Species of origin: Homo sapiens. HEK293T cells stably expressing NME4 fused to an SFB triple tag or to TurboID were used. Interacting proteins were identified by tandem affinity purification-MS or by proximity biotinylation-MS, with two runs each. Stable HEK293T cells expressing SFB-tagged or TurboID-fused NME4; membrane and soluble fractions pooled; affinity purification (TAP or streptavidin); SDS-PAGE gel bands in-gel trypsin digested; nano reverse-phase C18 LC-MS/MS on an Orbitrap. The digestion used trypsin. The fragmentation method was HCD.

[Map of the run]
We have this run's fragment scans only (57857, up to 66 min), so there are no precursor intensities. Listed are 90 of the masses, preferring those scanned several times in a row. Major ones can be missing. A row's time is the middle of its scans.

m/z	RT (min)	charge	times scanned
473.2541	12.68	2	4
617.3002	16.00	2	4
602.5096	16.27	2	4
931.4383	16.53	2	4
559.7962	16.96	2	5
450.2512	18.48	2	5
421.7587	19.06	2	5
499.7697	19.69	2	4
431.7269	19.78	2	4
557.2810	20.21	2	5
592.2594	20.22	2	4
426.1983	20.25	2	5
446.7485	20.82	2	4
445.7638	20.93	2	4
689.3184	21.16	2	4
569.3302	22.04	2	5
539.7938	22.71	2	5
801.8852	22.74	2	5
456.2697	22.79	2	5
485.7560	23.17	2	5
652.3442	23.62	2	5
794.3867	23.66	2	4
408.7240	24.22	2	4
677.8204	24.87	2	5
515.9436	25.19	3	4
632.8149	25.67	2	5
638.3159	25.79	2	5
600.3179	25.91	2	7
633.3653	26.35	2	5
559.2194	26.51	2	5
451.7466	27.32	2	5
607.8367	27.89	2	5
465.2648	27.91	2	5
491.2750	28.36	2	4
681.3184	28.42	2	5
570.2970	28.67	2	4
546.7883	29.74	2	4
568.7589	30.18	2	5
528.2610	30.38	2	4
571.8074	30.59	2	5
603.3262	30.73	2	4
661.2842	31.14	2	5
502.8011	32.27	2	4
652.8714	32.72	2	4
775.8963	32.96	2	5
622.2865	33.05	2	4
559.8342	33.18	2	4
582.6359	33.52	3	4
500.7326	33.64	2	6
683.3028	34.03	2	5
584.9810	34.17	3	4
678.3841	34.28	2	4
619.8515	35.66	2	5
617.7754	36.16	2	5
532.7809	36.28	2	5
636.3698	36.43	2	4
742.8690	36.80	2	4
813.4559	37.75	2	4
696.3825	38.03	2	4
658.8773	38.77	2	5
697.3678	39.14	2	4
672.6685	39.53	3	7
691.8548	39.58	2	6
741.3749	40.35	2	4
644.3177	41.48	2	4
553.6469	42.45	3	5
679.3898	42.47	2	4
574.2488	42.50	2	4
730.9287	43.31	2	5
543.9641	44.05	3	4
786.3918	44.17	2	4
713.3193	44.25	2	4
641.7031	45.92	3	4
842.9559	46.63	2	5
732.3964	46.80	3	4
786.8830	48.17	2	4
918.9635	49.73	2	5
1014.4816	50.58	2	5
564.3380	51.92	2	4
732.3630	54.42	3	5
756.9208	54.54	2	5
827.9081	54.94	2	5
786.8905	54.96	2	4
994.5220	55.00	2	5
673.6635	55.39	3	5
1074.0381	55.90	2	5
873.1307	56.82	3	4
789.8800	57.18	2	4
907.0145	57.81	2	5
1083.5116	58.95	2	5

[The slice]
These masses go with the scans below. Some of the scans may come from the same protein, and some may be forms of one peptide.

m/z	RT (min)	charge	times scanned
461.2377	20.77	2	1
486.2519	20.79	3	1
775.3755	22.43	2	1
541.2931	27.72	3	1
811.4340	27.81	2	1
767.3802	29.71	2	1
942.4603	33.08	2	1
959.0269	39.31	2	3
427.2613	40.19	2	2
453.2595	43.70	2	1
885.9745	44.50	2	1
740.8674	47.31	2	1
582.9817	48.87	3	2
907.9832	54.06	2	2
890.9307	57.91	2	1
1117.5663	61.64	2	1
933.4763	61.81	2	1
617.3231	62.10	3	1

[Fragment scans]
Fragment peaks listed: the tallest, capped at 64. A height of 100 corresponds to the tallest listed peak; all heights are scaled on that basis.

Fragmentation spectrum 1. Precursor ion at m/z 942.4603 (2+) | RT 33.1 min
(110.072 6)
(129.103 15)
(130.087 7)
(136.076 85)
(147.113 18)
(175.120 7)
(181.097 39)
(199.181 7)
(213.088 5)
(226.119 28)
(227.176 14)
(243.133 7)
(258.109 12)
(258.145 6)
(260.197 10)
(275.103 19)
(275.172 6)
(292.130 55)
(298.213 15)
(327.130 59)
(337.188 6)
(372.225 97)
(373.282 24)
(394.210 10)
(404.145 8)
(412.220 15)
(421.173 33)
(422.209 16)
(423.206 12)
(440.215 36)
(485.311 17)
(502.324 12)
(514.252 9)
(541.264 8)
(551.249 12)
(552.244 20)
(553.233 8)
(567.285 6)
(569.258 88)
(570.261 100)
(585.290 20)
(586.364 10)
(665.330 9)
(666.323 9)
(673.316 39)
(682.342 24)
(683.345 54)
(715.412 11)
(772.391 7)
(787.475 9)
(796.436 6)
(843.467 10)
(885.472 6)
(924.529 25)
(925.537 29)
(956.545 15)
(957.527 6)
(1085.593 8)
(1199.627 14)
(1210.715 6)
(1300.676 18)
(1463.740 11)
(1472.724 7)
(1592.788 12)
Interpreted peaks:
147.113 → y(1)
275.172 → y(2)
372.225 → y(3)
485.311 → y(4)
586.364 → y(5)
843.467 → y(7)
956.545 → y(8)
1085.593 → y(9)
1199.627 → y(10)
1300.676 → y(11)
1463.740 → y(12)
1592.788 → y(13)
292.130 → b(2)
421.173 → b(3)
129.103 → y(1)-H2O
130.087 → y(1)-NH3
258.145 → y(2)-NH3
275.103 → b(2)-NH3
404.145 → b(3)-NH3
136.076 → immonium Y
Match: YQEYTNELQETLPQK
Confidence in the match: high, 99%

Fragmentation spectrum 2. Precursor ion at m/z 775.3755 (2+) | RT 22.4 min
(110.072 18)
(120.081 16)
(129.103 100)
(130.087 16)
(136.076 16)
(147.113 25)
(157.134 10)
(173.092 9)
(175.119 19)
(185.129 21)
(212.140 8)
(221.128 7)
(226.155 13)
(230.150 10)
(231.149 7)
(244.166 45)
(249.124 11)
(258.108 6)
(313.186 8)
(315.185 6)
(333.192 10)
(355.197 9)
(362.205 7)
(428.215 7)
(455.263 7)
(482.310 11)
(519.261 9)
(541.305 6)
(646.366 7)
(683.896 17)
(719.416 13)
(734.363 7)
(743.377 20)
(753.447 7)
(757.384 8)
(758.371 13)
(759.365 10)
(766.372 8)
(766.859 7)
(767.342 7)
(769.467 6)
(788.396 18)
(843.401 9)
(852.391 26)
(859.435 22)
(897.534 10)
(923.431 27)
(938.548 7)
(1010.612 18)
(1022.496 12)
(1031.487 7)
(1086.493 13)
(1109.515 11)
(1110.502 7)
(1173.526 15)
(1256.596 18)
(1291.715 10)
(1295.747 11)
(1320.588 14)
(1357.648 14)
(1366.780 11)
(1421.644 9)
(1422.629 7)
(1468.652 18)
Interpreted peaks:
147.113 → y(1)
244.166 → y(2)
519.261 → y(4)
852.391 → y(7)
923.431 → y(8)
1086.493 → y(9)
1173.526 → y(10)
1320.588 → y(11)
1421.644 → y(12)
230.150 → b(2)
1031.487 → b(9)
129.103 → y(1)-H2O
130.087 → y(1)-NH3
226.155 → y(2)-H2O
355.197 → y(3)-NH3
455.263 → y(4)-CH4SO
788.396 → y(7)-CH4SO
859.435 → y(8)-CH4SO
1022.496 → y(9)-CH4SO
1256.596 → y(11)-CH4SO
1357.648 → y(12)-CH4SO
212.140 → b(2)-H2O
743.377 → precursor-CH4SO 2+
766.372 → precursor-H2O 2+
766.859 → precursor-NH3 2+
120.081 → immonium F
136.076 → immonium Y
Match: KTFSYAGFEM(+15.99)QPK
Confidence in the match: high, 99%
Another precursor seems to contribute: IAAGEVIQRPANAIK [z=2] - b(2) 185.129, b(4) 313.186, y(7) 769.467, y(8) 897.534, b(9) 938.548, y(9) 1010.612, b(13) 1291.715, y(12) 1295.747, y(13) 1366.780

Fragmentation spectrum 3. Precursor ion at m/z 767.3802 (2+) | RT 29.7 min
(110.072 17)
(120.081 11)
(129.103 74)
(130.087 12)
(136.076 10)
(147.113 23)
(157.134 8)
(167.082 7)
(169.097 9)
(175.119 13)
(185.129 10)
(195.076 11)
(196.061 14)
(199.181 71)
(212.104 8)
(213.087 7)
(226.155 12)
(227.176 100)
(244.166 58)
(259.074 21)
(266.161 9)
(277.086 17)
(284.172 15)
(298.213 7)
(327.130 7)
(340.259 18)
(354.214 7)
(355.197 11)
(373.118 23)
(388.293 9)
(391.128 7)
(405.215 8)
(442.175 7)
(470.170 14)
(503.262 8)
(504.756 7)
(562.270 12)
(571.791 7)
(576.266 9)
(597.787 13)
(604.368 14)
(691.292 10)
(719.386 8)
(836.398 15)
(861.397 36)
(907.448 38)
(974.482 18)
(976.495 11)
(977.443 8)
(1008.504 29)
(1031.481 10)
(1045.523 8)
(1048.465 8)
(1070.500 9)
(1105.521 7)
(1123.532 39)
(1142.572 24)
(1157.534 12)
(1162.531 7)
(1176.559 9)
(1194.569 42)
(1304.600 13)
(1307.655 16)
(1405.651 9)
Against scan 2, the neutral mass is about 15.99 Da lighter. Recurring here: that scan's b(9), y(1) and y(2). Moved by the same mass: that scan's y(4) to 503.262, y(7) to 836.398, y(9) to 1070.500, y(10) to 1157.534, y(11) to 1304.600.
Interpreted peaks:
147.113 → y(1)
244.166 → y(2)
503.262 → y(4)
836.398 → y(7)
1070.500 → y(9)
1157.534 → y(10)
1304.600 → y(11)
1405.651 → y(12)
1031.481 → b(9)
1162.531 → b(10)
129.103 → y(1)-H2O
130.087 → y(1)-NH3
226.155 → y(2)-H2O
354.214 → y(3)-H2O
355.197 → y(3)-NH3
120.081 → immonium F
136.076 → immonium Y
Match: KTFSYAGFEMQPK
Confidence in the match: fairly high, 90%

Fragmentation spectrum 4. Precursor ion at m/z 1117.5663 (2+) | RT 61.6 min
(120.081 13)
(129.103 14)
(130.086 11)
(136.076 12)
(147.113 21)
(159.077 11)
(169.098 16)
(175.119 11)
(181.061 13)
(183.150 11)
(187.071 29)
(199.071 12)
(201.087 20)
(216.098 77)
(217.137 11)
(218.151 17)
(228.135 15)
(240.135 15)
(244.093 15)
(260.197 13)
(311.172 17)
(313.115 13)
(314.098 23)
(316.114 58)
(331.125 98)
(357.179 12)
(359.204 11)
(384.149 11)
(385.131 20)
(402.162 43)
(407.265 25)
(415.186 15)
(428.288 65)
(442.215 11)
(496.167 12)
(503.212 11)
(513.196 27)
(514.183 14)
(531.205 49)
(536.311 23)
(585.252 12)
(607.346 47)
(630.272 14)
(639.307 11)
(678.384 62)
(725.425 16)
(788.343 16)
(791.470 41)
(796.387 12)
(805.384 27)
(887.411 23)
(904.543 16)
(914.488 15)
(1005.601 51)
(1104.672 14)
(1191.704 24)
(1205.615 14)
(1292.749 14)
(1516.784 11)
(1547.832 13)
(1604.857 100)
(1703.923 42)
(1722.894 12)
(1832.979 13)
Interpreted peaks:
147.113 → y(1)
260.197 → y(2)
407.265 → y(3)
536.311 → y(4)
607.346 → y(5)
678.384 → y(6)
791.470 → y(7)
904.543 → y(8)
1005.601 → y(9)
1104.672 → y(10)
1191.704 → y(11)
1292.749 → y(12)
1547.832 → y(15)
1604.857 → y(16)
1703.923 → y(17)
1832.979 → y(18)
216.098 → b(2)
331.125 → b(3)
402.162 → b(4)
531.205 → b(5)
630.272 → b(6)
129.103 → y(1)-H2O
130.086 → y(1)-NH3
199.071 → b(2)-NH3
313.115 → b(3)-H2O
314.098 → b(3)-NH3
384.149 → b(4)-H2O
513.196 → b(5)-H2O
514.183 → b(5)-NH3
503.212 → a(5)
159.077 → internal GT
187.071 → internal DA
201.087 → internal AE
244.093 → internal QD
316.114 → internal DAE
357.179 → internal AEVG
415.186 → internal DAEV
120.081 → immonium F
Match: SQDAEVGD(-18.01)GTTSVTLLAAEFLK
Confidence in the match: low, 55%
Other candidates: SQDAEVGDGT(-18.01)TSVTLLAAEFLK (very low, 30%)
Localization is not certain.

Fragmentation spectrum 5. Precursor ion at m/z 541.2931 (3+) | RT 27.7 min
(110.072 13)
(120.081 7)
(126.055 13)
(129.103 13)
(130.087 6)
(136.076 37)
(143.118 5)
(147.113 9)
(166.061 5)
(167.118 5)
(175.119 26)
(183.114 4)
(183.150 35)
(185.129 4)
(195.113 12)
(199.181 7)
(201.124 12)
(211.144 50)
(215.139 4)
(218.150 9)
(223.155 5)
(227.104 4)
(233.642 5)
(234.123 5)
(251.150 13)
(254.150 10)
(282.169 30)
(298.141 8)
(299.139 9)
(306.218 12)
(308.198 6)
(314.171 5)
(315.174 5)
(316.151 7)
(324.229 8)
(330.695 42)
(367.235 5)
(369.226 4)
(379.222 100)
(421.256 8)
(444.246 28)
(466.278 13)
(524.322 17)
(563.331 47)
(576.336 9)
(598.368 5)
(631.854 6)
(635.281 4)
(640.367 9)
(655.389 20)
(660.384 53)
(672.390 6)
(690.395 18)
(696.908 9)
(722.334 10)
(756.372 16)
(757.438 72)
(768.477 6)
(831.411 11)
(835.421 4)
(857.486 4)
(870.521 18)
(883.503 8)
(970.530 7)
Interpreted peaks:
147.113 → y(1)
218.150 → y(2)
444.246 → y(4)
722.334 → y(6)
835.421 → y(7)
421.256 → b(4)
690.395 → b(7)
129.103 → y(1)-H2O
130.087 → y(1)-NH3
201.124 → y(2)-NH3
143.118 → a(2)
110.072 → immonium H
136.076 → immonium Y
Match: AVLHPTAPLYDPEAK
Confidence in the match: high, 99%

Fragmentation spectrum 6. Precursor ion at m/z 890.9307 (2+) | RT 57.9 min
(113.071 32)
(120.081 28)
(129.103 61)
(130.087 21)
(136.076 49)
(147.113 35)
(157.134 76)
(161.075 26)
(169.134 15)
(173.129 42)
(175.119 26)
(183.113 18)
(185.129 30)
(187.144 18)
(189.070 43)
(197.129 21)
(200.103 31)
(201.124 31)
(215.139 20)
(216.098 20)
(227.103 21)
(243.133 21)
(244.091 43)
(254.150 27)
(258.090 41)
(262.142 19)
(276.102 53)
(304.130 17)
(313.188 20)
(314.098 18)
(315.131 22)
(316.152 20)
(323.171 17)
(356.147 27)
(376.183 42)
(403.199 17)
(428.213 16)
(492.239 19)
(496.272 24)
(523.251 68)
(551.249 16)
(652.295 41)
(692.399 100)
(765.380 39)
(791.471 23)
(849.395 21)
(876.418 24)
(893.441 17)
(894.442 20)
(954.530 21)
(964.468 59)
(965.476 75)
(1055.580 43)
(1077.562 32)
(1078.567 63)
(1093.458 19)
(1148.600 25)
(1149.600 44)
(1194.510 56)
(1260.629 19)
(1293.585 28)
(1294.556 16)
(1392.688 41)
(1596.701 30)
Interpreted peaks:
147.113 → y(1)
262.142 → y(2)
376.183 → y(3)
523.251 → y(4)
652.295 → y(5)
765.380 → y(6)
893.441 → y(7)
964.468 → y(8)
1077.562 → y(9)
1148.600 → y(10)
189.070 → b(2)
276.102 → b(3)
129.103 → y(1)-H2O
130.087 → y(1)-NH3
876.418 → y(7)-NH3
258.090 → b(3)-H2O
161.075 → a(2)
313.188 → internal LAQ
316.152 → internal SID
120.081 → immonium F
Match: GMSIDQ(+0.98)ALAQLEFNDK
Confidence in the match: medium, 80%
Other candidates: GMSIDQALAQLEFNDK at M+1 (very low, 15%)
Deamidation and a 13C precursor both add about 1 Da.

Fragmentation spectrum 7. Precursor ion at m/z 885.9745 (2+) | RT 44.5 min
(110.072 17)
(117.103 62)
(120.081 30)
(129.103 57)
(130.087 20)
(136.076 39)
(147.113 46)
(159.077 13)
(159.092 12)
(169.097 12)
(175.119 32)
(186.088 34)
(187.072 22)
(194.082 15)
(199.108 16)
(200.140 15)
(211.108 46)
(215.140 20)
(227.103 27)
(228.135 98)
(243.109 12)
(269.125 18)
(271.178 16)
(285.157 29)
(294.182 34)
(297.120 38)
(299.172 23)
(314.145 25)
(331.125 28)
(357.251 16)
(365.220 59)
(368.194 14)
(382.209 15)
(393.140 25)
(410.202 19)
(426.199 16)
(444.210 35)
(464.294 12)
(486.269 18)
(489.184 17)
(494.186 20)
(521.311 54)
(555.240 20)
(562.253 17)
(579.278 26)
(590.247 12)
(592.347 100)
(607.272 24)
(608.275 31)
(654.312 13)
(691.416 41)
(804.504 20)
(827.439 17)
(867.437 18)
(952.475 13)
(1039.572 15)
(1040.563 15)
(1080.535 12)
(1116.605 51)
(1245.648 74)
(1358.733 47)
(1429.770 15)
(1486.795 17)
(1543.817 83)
Interpreted peaks:
147.113 → y(1)
294.182 → y(2)
365.220 → y(3)
521.311 → y(5)
592.347 → y(6)
691.416 → y(7)
804.504 → y(8)
1116.605 → y(11)
1245.648 → y(12)
1358.733 → y(13)
1429.770 → y(14)
1486.795 → y(15)
1543.817 → y(16)
228.135 → b(2)
285.157 → b(3)
1080.535 → b(11)
129.103 → y(1)-H2O
130.087 → y(1)-NH3
827.439 → y(17)-H2O 2+
211.108 → b(2)-NH3
200.140 → a(2)
186.088 → internal QG
243.109 → internal QGG
299.172 → internal GGAL
314.145 → internal QGGA
426.199 → internal D(-18.01)SQL
120.081 → immonium F
Match: VQGGALED(-18.01)SQLVAGVAFK
Confidence in the match: low, 60%
Other candidates: VQGGALEDS(-18.01)QLVAGVAFK (very low, 30%)
Localization is not certain.

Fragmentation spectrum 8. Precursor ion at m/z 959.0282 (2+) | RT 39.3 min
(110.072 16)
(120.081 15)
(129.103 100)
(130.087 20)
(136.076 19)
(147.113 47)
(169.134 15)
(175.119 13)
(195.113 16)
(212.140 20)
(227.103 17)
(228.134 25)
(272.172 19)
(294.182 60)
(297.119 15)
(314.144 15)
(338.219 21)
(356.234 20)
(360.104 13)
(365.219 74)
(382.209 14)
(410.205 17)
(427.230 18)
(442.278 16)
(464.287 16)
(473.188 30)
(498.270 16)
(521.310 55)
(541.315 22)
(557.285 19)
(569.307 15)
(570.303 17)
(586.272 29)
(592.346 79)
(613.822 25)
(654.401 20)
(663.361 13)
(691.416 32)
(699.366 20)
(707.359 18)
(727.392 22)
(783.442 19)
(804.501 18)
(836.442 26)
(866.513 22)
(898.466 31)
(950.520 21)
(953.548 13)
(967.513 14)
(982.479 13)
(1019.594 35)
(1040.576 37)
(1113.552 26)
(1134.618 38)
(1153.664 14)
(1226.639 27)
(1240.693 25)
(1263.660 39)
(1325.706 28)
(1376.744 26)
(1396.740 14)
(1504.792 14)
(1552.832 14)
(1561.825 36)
Interpreted peaks:
147.113 → y(1)
294.182 → y(2)
365.219 → y(3)
464.287 → y(4)
521.310 → y(5)
592.346 → y(6)
691.416 → y(7)
804.501 → y(8)
1019.594 → y(10)
1134.618 → y(11)
1263.660 → y(12)
1376.744 → y(13)
1504.792 → y(15)
1561.825 → y(16)
356.234 → b(3)
541.315 → b(6)
654.401 → b(7)
783.442 → b(8)
898.466 → b(9)
1113.552 → b(11)
557.285 → b(11) 2+
1226.639 → b(12)
613.822 → b(12) 2+
1325.706 → b(13)
663.361 → b(13) 2+
1396.740 → b(14)
727.392 → b(15) 2+
1552.832 → b(16)
129.103 → y(1)-H2O
130.087 → y(1)-NH3
836.442 → y(17)-H2O 2+
338.219 → b(3)-H2O
950.520 → precursor-NH3 2+
228.134 → internal VQ
120.081 → immonium F
Match: KVQGGALEDSQLVAGVAFK
Confidence in the match: high, 99%

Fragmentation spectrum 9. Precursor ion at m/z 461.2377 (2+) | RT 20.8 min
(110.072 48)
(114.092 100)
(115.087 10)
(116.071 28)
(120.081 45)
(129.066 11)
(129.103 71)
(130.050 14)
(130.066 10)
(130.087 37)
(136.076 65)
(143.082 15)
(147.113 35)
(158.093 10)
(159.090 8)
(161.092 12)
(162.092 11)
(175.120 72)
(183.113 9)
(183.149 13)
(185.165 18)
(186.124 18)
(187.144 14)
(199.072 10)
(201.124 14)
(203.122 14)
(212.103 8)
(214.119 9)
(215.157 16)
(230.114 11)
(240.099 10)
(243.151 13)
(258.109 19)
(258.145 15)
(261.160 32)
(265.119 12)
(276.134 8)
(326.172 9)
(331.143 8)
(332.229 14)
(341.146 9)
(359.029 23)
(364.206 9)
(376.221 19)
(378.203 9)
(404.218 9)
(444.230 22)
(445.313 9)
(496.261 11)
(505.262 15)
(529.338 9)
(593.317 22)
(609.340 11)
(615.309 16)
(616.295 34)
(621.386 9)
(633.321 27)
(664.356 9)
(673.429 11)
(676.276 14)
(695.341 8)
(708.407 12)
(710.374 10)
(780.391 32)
Interpreted peaks: nothing assigned
Match: not identified

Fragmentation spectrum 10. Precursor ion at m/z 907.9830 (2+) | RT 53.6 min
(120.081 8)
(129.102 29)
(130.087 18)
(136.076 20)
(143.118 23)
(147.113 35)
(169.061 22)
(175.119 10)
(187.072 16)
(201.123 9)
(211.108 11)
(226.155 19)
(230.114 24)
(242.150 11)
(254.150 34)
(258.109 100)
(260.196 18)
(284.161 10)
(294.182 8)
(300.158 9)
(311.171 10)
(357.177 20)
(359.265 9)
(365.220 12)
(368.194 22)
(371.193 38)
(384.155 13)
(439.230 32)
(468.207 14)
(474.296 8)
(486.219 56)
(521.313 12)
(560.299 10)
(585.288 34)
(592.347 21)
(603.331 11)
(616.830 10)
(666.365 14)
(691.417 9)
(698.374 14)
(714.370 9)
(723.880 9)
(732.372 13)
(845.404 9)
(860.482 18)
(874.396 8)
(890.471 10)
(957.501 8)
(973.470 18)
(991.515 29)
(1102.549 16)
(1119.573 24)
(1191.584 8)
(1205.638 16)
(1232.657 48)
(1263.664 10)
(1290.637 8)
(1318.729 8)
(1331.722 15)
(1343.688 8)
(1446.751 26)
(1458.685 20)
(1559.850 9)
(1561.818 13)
Compared with scan 8, the neutral mass is about 102.09 Da lighter. Recurring here: scan 8's y(1), y(2), y(3), y(5), y(6), y(7), y(12) and y(16). Moved by the same mass: that scan's b(3) to 254.150 (b(2) here), b(6) to 439.230 (b(5) here).
Interpreted peaks:
147.113 → y(1)
294.182 → y(2)
365.220 → y(3)
521.313 → y(5)
592.347 → y(6)
691.417 → y(7)
1263.664 → y(12)
1561.818 → y(16)
254.150 → b(2)
311.171 → b(3)
368.194 → b(4)
439.230 → b(5)
129.102 → y(1)-H2O
130.087 → y(1)-NH3
226.155 → a(2)
242.150 → internal GAL
371.193 → internal GALE
120.081 → immonium F
Match: (+26.02)-VQGGALEDSQLVAGVAFK
Confidence in the match: fairly high, 90%

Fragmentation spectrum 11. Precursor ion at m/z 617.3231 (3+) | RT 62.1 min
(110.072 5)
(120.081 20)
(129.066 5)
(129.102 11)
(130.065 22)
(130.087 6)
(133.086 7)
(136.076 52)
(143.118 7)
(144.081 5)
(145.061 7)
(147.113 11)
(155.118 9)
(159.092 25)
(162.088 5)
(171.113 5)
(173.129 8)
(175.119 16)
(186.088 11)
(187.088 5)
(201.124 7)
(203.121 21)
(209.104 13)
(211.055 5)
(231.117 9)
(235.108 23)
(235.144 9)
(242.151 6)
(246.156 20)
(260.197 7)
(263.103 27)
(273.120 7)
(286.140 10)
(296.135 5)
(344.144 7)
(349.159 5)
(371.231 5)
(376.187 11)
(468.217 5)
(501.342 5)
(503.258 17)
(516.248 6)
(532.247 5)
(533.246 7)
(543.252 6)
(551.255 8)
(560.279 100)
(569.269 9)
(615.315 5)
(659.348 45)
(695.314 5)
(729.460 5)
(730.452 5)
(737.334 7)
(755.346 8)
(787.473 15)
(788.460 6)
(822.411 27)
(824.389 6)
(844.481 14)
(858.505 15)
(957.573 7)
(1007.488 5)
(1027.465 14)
Interpreted peaks:
147.113 → y(1)
260.197 → y(2)
501.342 → y(4)
729.460 → y(6)
844.481 → y(7)
957.573 → y(8)
231.117 → b(2)
516.248 → b(5)
615.315 → b(6)
129.102 → y(1)-H2O
130.087 → y(1)-NH3
371.231 → y(3)-NH3
659.348 → y(11)-NH3 2+
203.121 → a(2)
Match: MVVDAVMM(+15.99)LDDLLQLK
Confidence in the match: low, 60%
Other candidates: MVVDAVM(+15.99)MLDDLLQLK (low, 40%)
Localization is not certain.

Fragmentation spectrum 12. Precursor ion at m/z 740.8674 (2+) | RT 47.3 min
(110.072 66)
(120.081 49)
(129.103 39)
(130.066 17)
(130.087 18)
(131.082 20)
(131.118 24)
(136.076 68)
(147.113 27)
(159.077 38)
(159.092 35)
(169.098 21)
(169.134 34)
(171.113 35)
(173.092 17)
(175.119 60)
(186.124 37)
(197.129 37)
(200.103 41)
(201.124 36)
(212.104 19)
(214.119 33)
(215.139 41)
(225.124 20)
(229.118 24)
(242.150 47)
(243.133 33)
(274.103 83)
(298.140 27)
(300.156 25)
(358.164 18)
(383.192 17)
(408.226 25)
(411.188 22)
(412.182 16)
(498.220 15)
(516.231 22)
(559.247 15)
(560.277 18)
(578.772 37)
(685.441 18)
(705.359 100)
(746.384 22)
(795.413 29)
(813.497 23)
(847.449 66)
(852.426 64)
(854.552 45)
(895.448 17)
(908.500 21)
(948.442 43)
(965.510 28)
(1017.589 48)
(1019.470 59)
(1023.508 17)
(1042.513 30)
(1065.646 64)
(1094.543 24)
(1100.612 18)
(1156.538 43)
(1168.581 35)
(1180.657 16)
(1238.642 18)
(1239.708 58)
Interpreted peaks:
147.113 → y(1)
408.226 → y(3)
705.359 → y(6)
852.426 → y(7)
965.510 → y(8)
1094.543 → y(9)
159.077 → b(2)
274.103 → b(3)
516.231 → b(5)
129.103 → y(1)-H2O
130.087 → y(1)-NH3
498.220 → b(5)-H2O
131.082 → a(2)
298.140 → internal PAE
300.156 → internal ADL
358.164 → internal DLE
412.182 → internal PAEN
120.081 → immonium F
Match: SADLEIFPAENFK
Confidence in the match: high, 99%

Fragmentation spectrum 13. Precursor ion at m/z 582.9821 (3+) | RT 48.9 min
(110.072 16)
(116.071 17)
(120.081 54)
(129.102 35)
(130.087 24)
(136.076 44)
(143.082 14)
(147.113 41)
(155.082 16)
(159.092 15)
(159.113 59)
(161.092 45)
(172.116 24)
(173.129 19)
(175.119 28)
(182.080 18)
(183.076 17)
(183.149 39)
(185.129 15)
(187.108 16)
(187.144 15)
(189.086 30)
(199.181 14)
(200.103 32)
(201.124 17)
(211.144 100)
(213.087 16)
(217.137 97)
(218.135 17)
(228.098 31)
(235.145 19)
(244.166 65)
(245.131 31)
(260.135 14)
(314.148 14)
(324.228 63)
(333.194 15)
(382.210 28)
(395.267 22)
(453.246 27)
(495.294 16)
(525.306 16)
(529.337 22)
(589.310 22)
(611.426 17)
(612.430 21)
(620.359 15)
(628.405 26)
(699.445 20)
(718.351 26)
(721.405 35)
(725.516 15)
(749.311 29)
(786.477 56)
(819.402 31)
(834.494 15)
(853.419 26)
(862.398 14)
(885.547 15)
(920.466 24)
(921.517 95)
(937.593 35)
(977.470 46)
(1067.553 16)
Interpreted peaks:
147.113 → y(1)
244.166 → y(2)
529.337 → y(5)
628.405 → y(6)
699.445 → y(7)
786.477 → y(8)
885.547 → y(9)
200.103 → b(2)
749.311 → b(7)
862.398 → b(8)
129.102 → y(1)-H2O
130.087 → y(1)-NH3
183.076 → b(2)-NH3
136.076 → immonium Y
Match: AQAEDYALVSAVATLPK
Confidence in the match: high, 99%

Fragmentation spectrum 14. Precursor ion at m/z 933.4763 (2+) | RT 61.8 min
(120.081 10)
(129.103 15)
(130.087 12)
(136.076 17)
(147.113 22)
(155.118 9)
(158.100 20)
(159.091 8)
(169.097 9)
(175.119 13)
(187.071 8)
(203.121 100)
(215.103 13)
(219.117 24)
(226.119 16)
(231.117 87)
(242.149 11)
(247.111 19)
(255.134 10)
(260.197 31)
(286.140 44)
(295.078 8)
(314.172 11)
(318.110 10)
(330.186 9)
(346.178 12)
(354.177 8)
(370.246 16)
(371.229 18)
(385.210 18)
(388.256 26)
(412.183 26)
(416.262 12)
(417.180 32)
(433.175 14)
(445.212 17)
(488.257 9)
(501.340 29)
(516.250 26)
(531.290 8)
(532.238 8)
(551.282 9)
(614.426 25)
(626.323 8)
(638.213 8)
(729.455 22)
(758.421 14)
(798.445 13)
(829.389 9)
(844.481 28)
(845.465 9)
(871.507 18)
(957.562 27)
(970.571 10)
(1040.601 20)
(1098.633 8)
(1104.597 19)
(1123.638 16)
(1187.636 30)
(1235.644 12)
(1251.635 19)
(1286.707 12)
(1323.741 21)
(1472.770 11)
Interpreted peaks:
147.113 → y(1)
260.197 → y(2)
388.256 → y(3)
501.340 → y(4)
614.426 → y(5)
729.455 → y(6)
844.481 → y(7)
957.562 → y(8)
1104.597 → y(9)
1251.635 → y(10)
626.323 → y(10) 2+
231.117 → b(2)
330.186 → b(3)
445.212 → b(4)
516.250 → b(5)
129.103 → y(1)-H2O
130.087 → y(1)-NH3
370.246 → y(3)-H2O
371.229 → y(3)-NH3
1040.601 → y(9)-CH4SO
1187.636 → y(10)-CH4SO
1286.707 → y(11)-CH4SO
1472.770 → y(13)-CH4SO
203.121 → a(2)
488.257 → a(5)
187.071 → internal DA
215.103 → internal VD
219.117 → internal VM(+15.99)-CO
242.149 → internal LQ
247.111 → internal VM(+15.99)
286.140 → internal VDA
295.078 → internal M(+15.99)M(+15.99)
314.172 → internal VVD
385.210 → internal VVDA
433.175 → internal DAVM(+15.99)
Match: MVVDAVM(+15.99)M(+15.99)LDDLLQLK
Confidence in the match: high, 99%

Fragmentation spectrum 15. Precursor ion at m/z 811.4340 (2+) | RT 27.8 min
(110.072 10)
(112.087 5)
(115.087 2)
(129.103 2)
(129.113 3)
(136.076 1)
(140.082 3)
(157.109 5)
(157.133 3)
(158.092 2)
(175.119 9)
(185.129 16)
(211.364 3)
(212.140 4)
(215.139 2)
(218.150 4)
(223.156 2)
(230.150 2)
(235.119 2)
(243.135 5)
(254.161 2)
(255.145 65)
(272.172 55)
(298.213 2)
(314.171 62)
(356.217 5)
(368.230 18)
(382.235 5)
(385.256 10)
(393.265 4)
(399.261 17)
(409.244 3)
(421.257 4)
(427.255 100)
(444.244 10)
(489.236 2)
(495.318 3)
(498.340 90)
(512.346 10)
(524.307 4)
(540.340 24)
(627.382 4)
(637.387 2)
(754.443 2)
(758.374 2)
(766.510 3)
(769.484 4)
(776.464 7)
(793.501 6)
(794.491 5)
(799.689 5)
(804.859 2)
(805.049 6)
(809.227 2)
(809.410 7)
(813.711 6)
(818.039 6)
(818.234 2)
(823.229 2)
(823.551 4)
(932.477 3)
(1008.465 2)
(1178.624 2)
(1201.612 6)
Same neutral mass as scan 5, at another charge and at about the same time. The peaks in common include that scan's b(4), y(2) and y(4).
Interpreted peaks:
218.150 → y(2)
444.244 → y(4)
932.477 → y(8)
1201.612 → y(11)
421.257 → b(4)
1178.624 → b(11)
129.103 → y(1)-H2O
393.265 → a(4)
110.072 → immonium H
136.076 → immonium Y
Match: AVLHPTAPLYDPEAK
Confidence in the match: fairly high, 90%

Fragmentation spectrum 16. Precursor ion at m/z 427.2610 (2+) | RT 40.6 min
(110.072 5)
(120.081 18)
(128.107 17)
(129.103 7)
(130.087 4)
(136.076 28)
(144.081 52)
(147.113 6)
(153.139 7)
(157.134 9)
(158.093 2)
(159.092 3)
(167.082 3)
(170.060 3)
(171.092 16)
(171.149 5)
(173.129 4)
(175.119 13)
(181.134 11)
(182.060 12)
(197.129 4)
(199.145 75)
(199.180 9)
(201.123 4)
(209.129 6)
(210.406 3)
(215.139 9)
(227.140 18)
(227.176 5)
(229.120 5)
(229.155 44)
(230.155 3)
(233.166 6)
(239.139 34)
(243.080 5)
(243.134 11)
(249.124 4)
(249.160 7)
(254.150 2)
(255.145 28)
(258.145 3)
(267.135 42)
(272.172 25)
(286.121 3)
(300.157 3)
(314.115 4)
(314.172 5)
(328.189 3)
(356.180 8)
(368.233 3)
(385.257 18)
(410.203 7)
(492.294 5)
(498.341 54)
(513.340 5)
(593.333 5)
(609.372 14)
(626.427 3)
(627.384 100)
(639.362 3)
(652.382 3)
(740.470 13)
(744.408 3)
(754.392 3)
Interpreted peaks:
175.119 → y(1)
272.172 → y(2)
385.257 → y(3)
498.341 → y(4)
627.384 → y(5)
740.470 → y(6)
227.140 → b(2)
356.180 → b(3)
158.093 → y(1)-NH3
255.145 → y(2)-NH3
368.233 → y(3)-NH3
609.372 → y(5)-H2O
209.129 → b(2)-H2O
199.145 → a(2)
328.189 → a(3)
199.180 → internal II-CO
215.139 → internal LE-CO
227.176 → internal II
243.134 → internal LE
Match: (+42.01)-ALEIIPR
Confidence in the match: fairly high, 85%

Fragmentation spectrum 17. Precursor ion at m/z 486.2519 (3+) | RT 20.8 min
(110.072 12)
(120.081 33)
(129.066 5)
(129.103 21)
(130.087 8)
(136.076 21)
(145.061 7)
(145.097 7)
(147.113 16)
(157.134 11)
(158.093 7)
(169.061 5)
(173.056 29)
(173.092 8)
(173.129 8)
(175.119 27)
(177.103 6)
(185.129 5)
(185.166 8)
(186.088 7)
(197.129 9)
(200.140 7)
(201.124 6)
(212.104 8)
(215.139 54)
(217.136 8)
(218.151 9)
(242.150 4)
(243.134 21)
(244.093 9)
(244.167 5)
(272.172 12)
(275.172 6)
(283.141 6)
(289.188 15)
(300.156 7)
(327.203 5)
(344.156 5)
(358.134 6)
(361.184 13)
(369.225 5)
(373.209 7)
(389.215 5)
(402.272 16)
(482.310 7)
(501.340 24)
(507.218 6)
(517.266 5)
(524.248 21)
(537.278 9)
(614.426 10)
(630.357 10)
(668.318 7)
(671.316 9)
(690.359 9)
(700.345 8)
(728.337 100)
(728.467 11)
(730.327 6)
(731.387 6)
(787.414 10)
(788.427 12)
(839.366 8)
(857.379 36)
Interpreted peaks:
147.113 → y(1)
275.172 → y(3)
389.215 → y(4)
690.359 → y(7)
201.124 → b(2)
537.278 → b(6)
668.318 → b(7)
129.103 → y(1)-H2O
130.087 → y(1)-NH3
173.129 → a(2)
244.167 → a(3)
110.072 → immonium H
120.081 → immonium F
Match: TVAHAGMVGFPNAGK
Confidence in the match: high, 99%

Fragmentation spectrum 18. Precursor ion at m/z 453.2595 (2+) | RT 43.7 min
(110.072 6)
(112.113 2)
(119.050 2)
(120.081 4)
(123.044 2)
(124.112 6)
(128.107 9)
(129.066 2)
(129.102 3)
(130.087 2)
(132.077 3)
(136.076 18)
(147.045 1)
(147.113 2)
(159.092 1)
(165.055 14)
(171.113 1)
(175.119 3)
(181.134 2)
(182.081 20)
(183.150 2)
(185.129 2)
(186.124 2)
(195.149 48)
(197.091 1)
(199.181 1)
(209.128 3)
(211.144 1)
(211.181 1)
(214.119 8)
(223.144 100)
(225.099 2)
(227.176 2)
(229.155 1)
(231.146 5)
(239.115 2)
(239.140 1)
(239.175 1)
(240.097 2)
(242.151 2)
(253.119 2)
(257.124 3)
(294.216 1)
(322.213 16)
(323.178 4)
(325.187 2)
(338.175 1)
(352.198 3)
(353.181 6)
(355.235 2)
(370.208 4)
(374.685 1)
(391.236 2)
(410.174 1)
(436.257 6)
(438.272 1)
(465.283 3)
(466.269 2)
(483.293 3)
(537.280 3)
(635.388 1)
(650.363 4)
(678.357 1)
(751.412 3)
Interpreted peaks:
182.081 → y(1)
253.119 → y(2)
257.124 → b(2)
370.208 → b(3)
483.293 → b(4)
239.115 → b(2)-H2O
240.097 → b(2)-NH3
352.198 → b(3)-H2O
353.181 → b(3)-NH3
465.283 → b(4)-H2O
466.269 → b(4)-NH3
635.388 → b(6)-H2O
136.076 → immonium Y
Match: QQLLIGAY
Confidence in the match: high, 99%

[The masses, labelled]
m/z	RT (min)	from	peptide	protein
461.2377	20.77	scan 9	unknown	-
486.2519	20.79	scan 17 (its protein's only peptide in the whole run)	TVAHAGMVGFPNAGK	MTG2 (rests on one peptide)
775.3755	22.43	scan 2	KTFSYAGFEM(+15.99)QPK	CCT7
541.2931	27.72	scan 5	AVLHPTAPLYDPEAK	RHOT2
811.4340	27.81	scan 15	AVLHPTAPLYDPEAK	RHOT2
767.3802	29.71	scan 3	KTFSYAGFEMQPK	CCT7
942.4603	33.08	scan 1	YQEYTNELQETLPQK	TBK1
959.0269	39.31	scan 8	KVQGGALEDSQLVAGVAFK	CCT7
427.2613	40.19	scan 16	(+42.01)-ALEIIPR	CCT7 (or a close relative)
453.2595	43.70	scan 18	QQLLIGAY	CCT7
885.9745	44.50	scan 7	VQGGALED(-18.01)SQLVAGVAFK (site uncertain)	CCT7
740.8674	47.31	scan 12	SADLEIFPAENFK	AP4E1
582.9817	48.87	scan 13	AQAEDYALVSAVATLPK	MARS2
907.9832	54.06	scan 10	(+26.02)-VQGGALEDSQLVAGVAFK	CCT7
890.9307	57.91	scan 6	GMSIDQ(+0.98)ALAQLEFNDK (uncertain)	MRPL22
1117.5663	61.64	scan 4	SQDAEVGD(-18.01)GTTSVTLLAAEFLK (site uncertain)	CCT7
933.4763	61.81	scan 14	MVVDAVM(+15.99)M(+15.99)LDDLLQLK	CCT7
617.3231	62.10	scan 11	MVVDAVMM(+15.99)LDDLLQLK (site uncertain)	CCT7

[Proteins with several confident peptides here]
- Scans 2, 3, 4, 7, 8, 10, 11, 14, 16 and 18: 7 peptides of T-complex protein 1 subunit eta (CCT7, Q99832). These scans cover residues 85-106, 178-193, 199-230, 431-438 and 441-447 of its 543 residues. 1 of the peptides could also come from a close relative.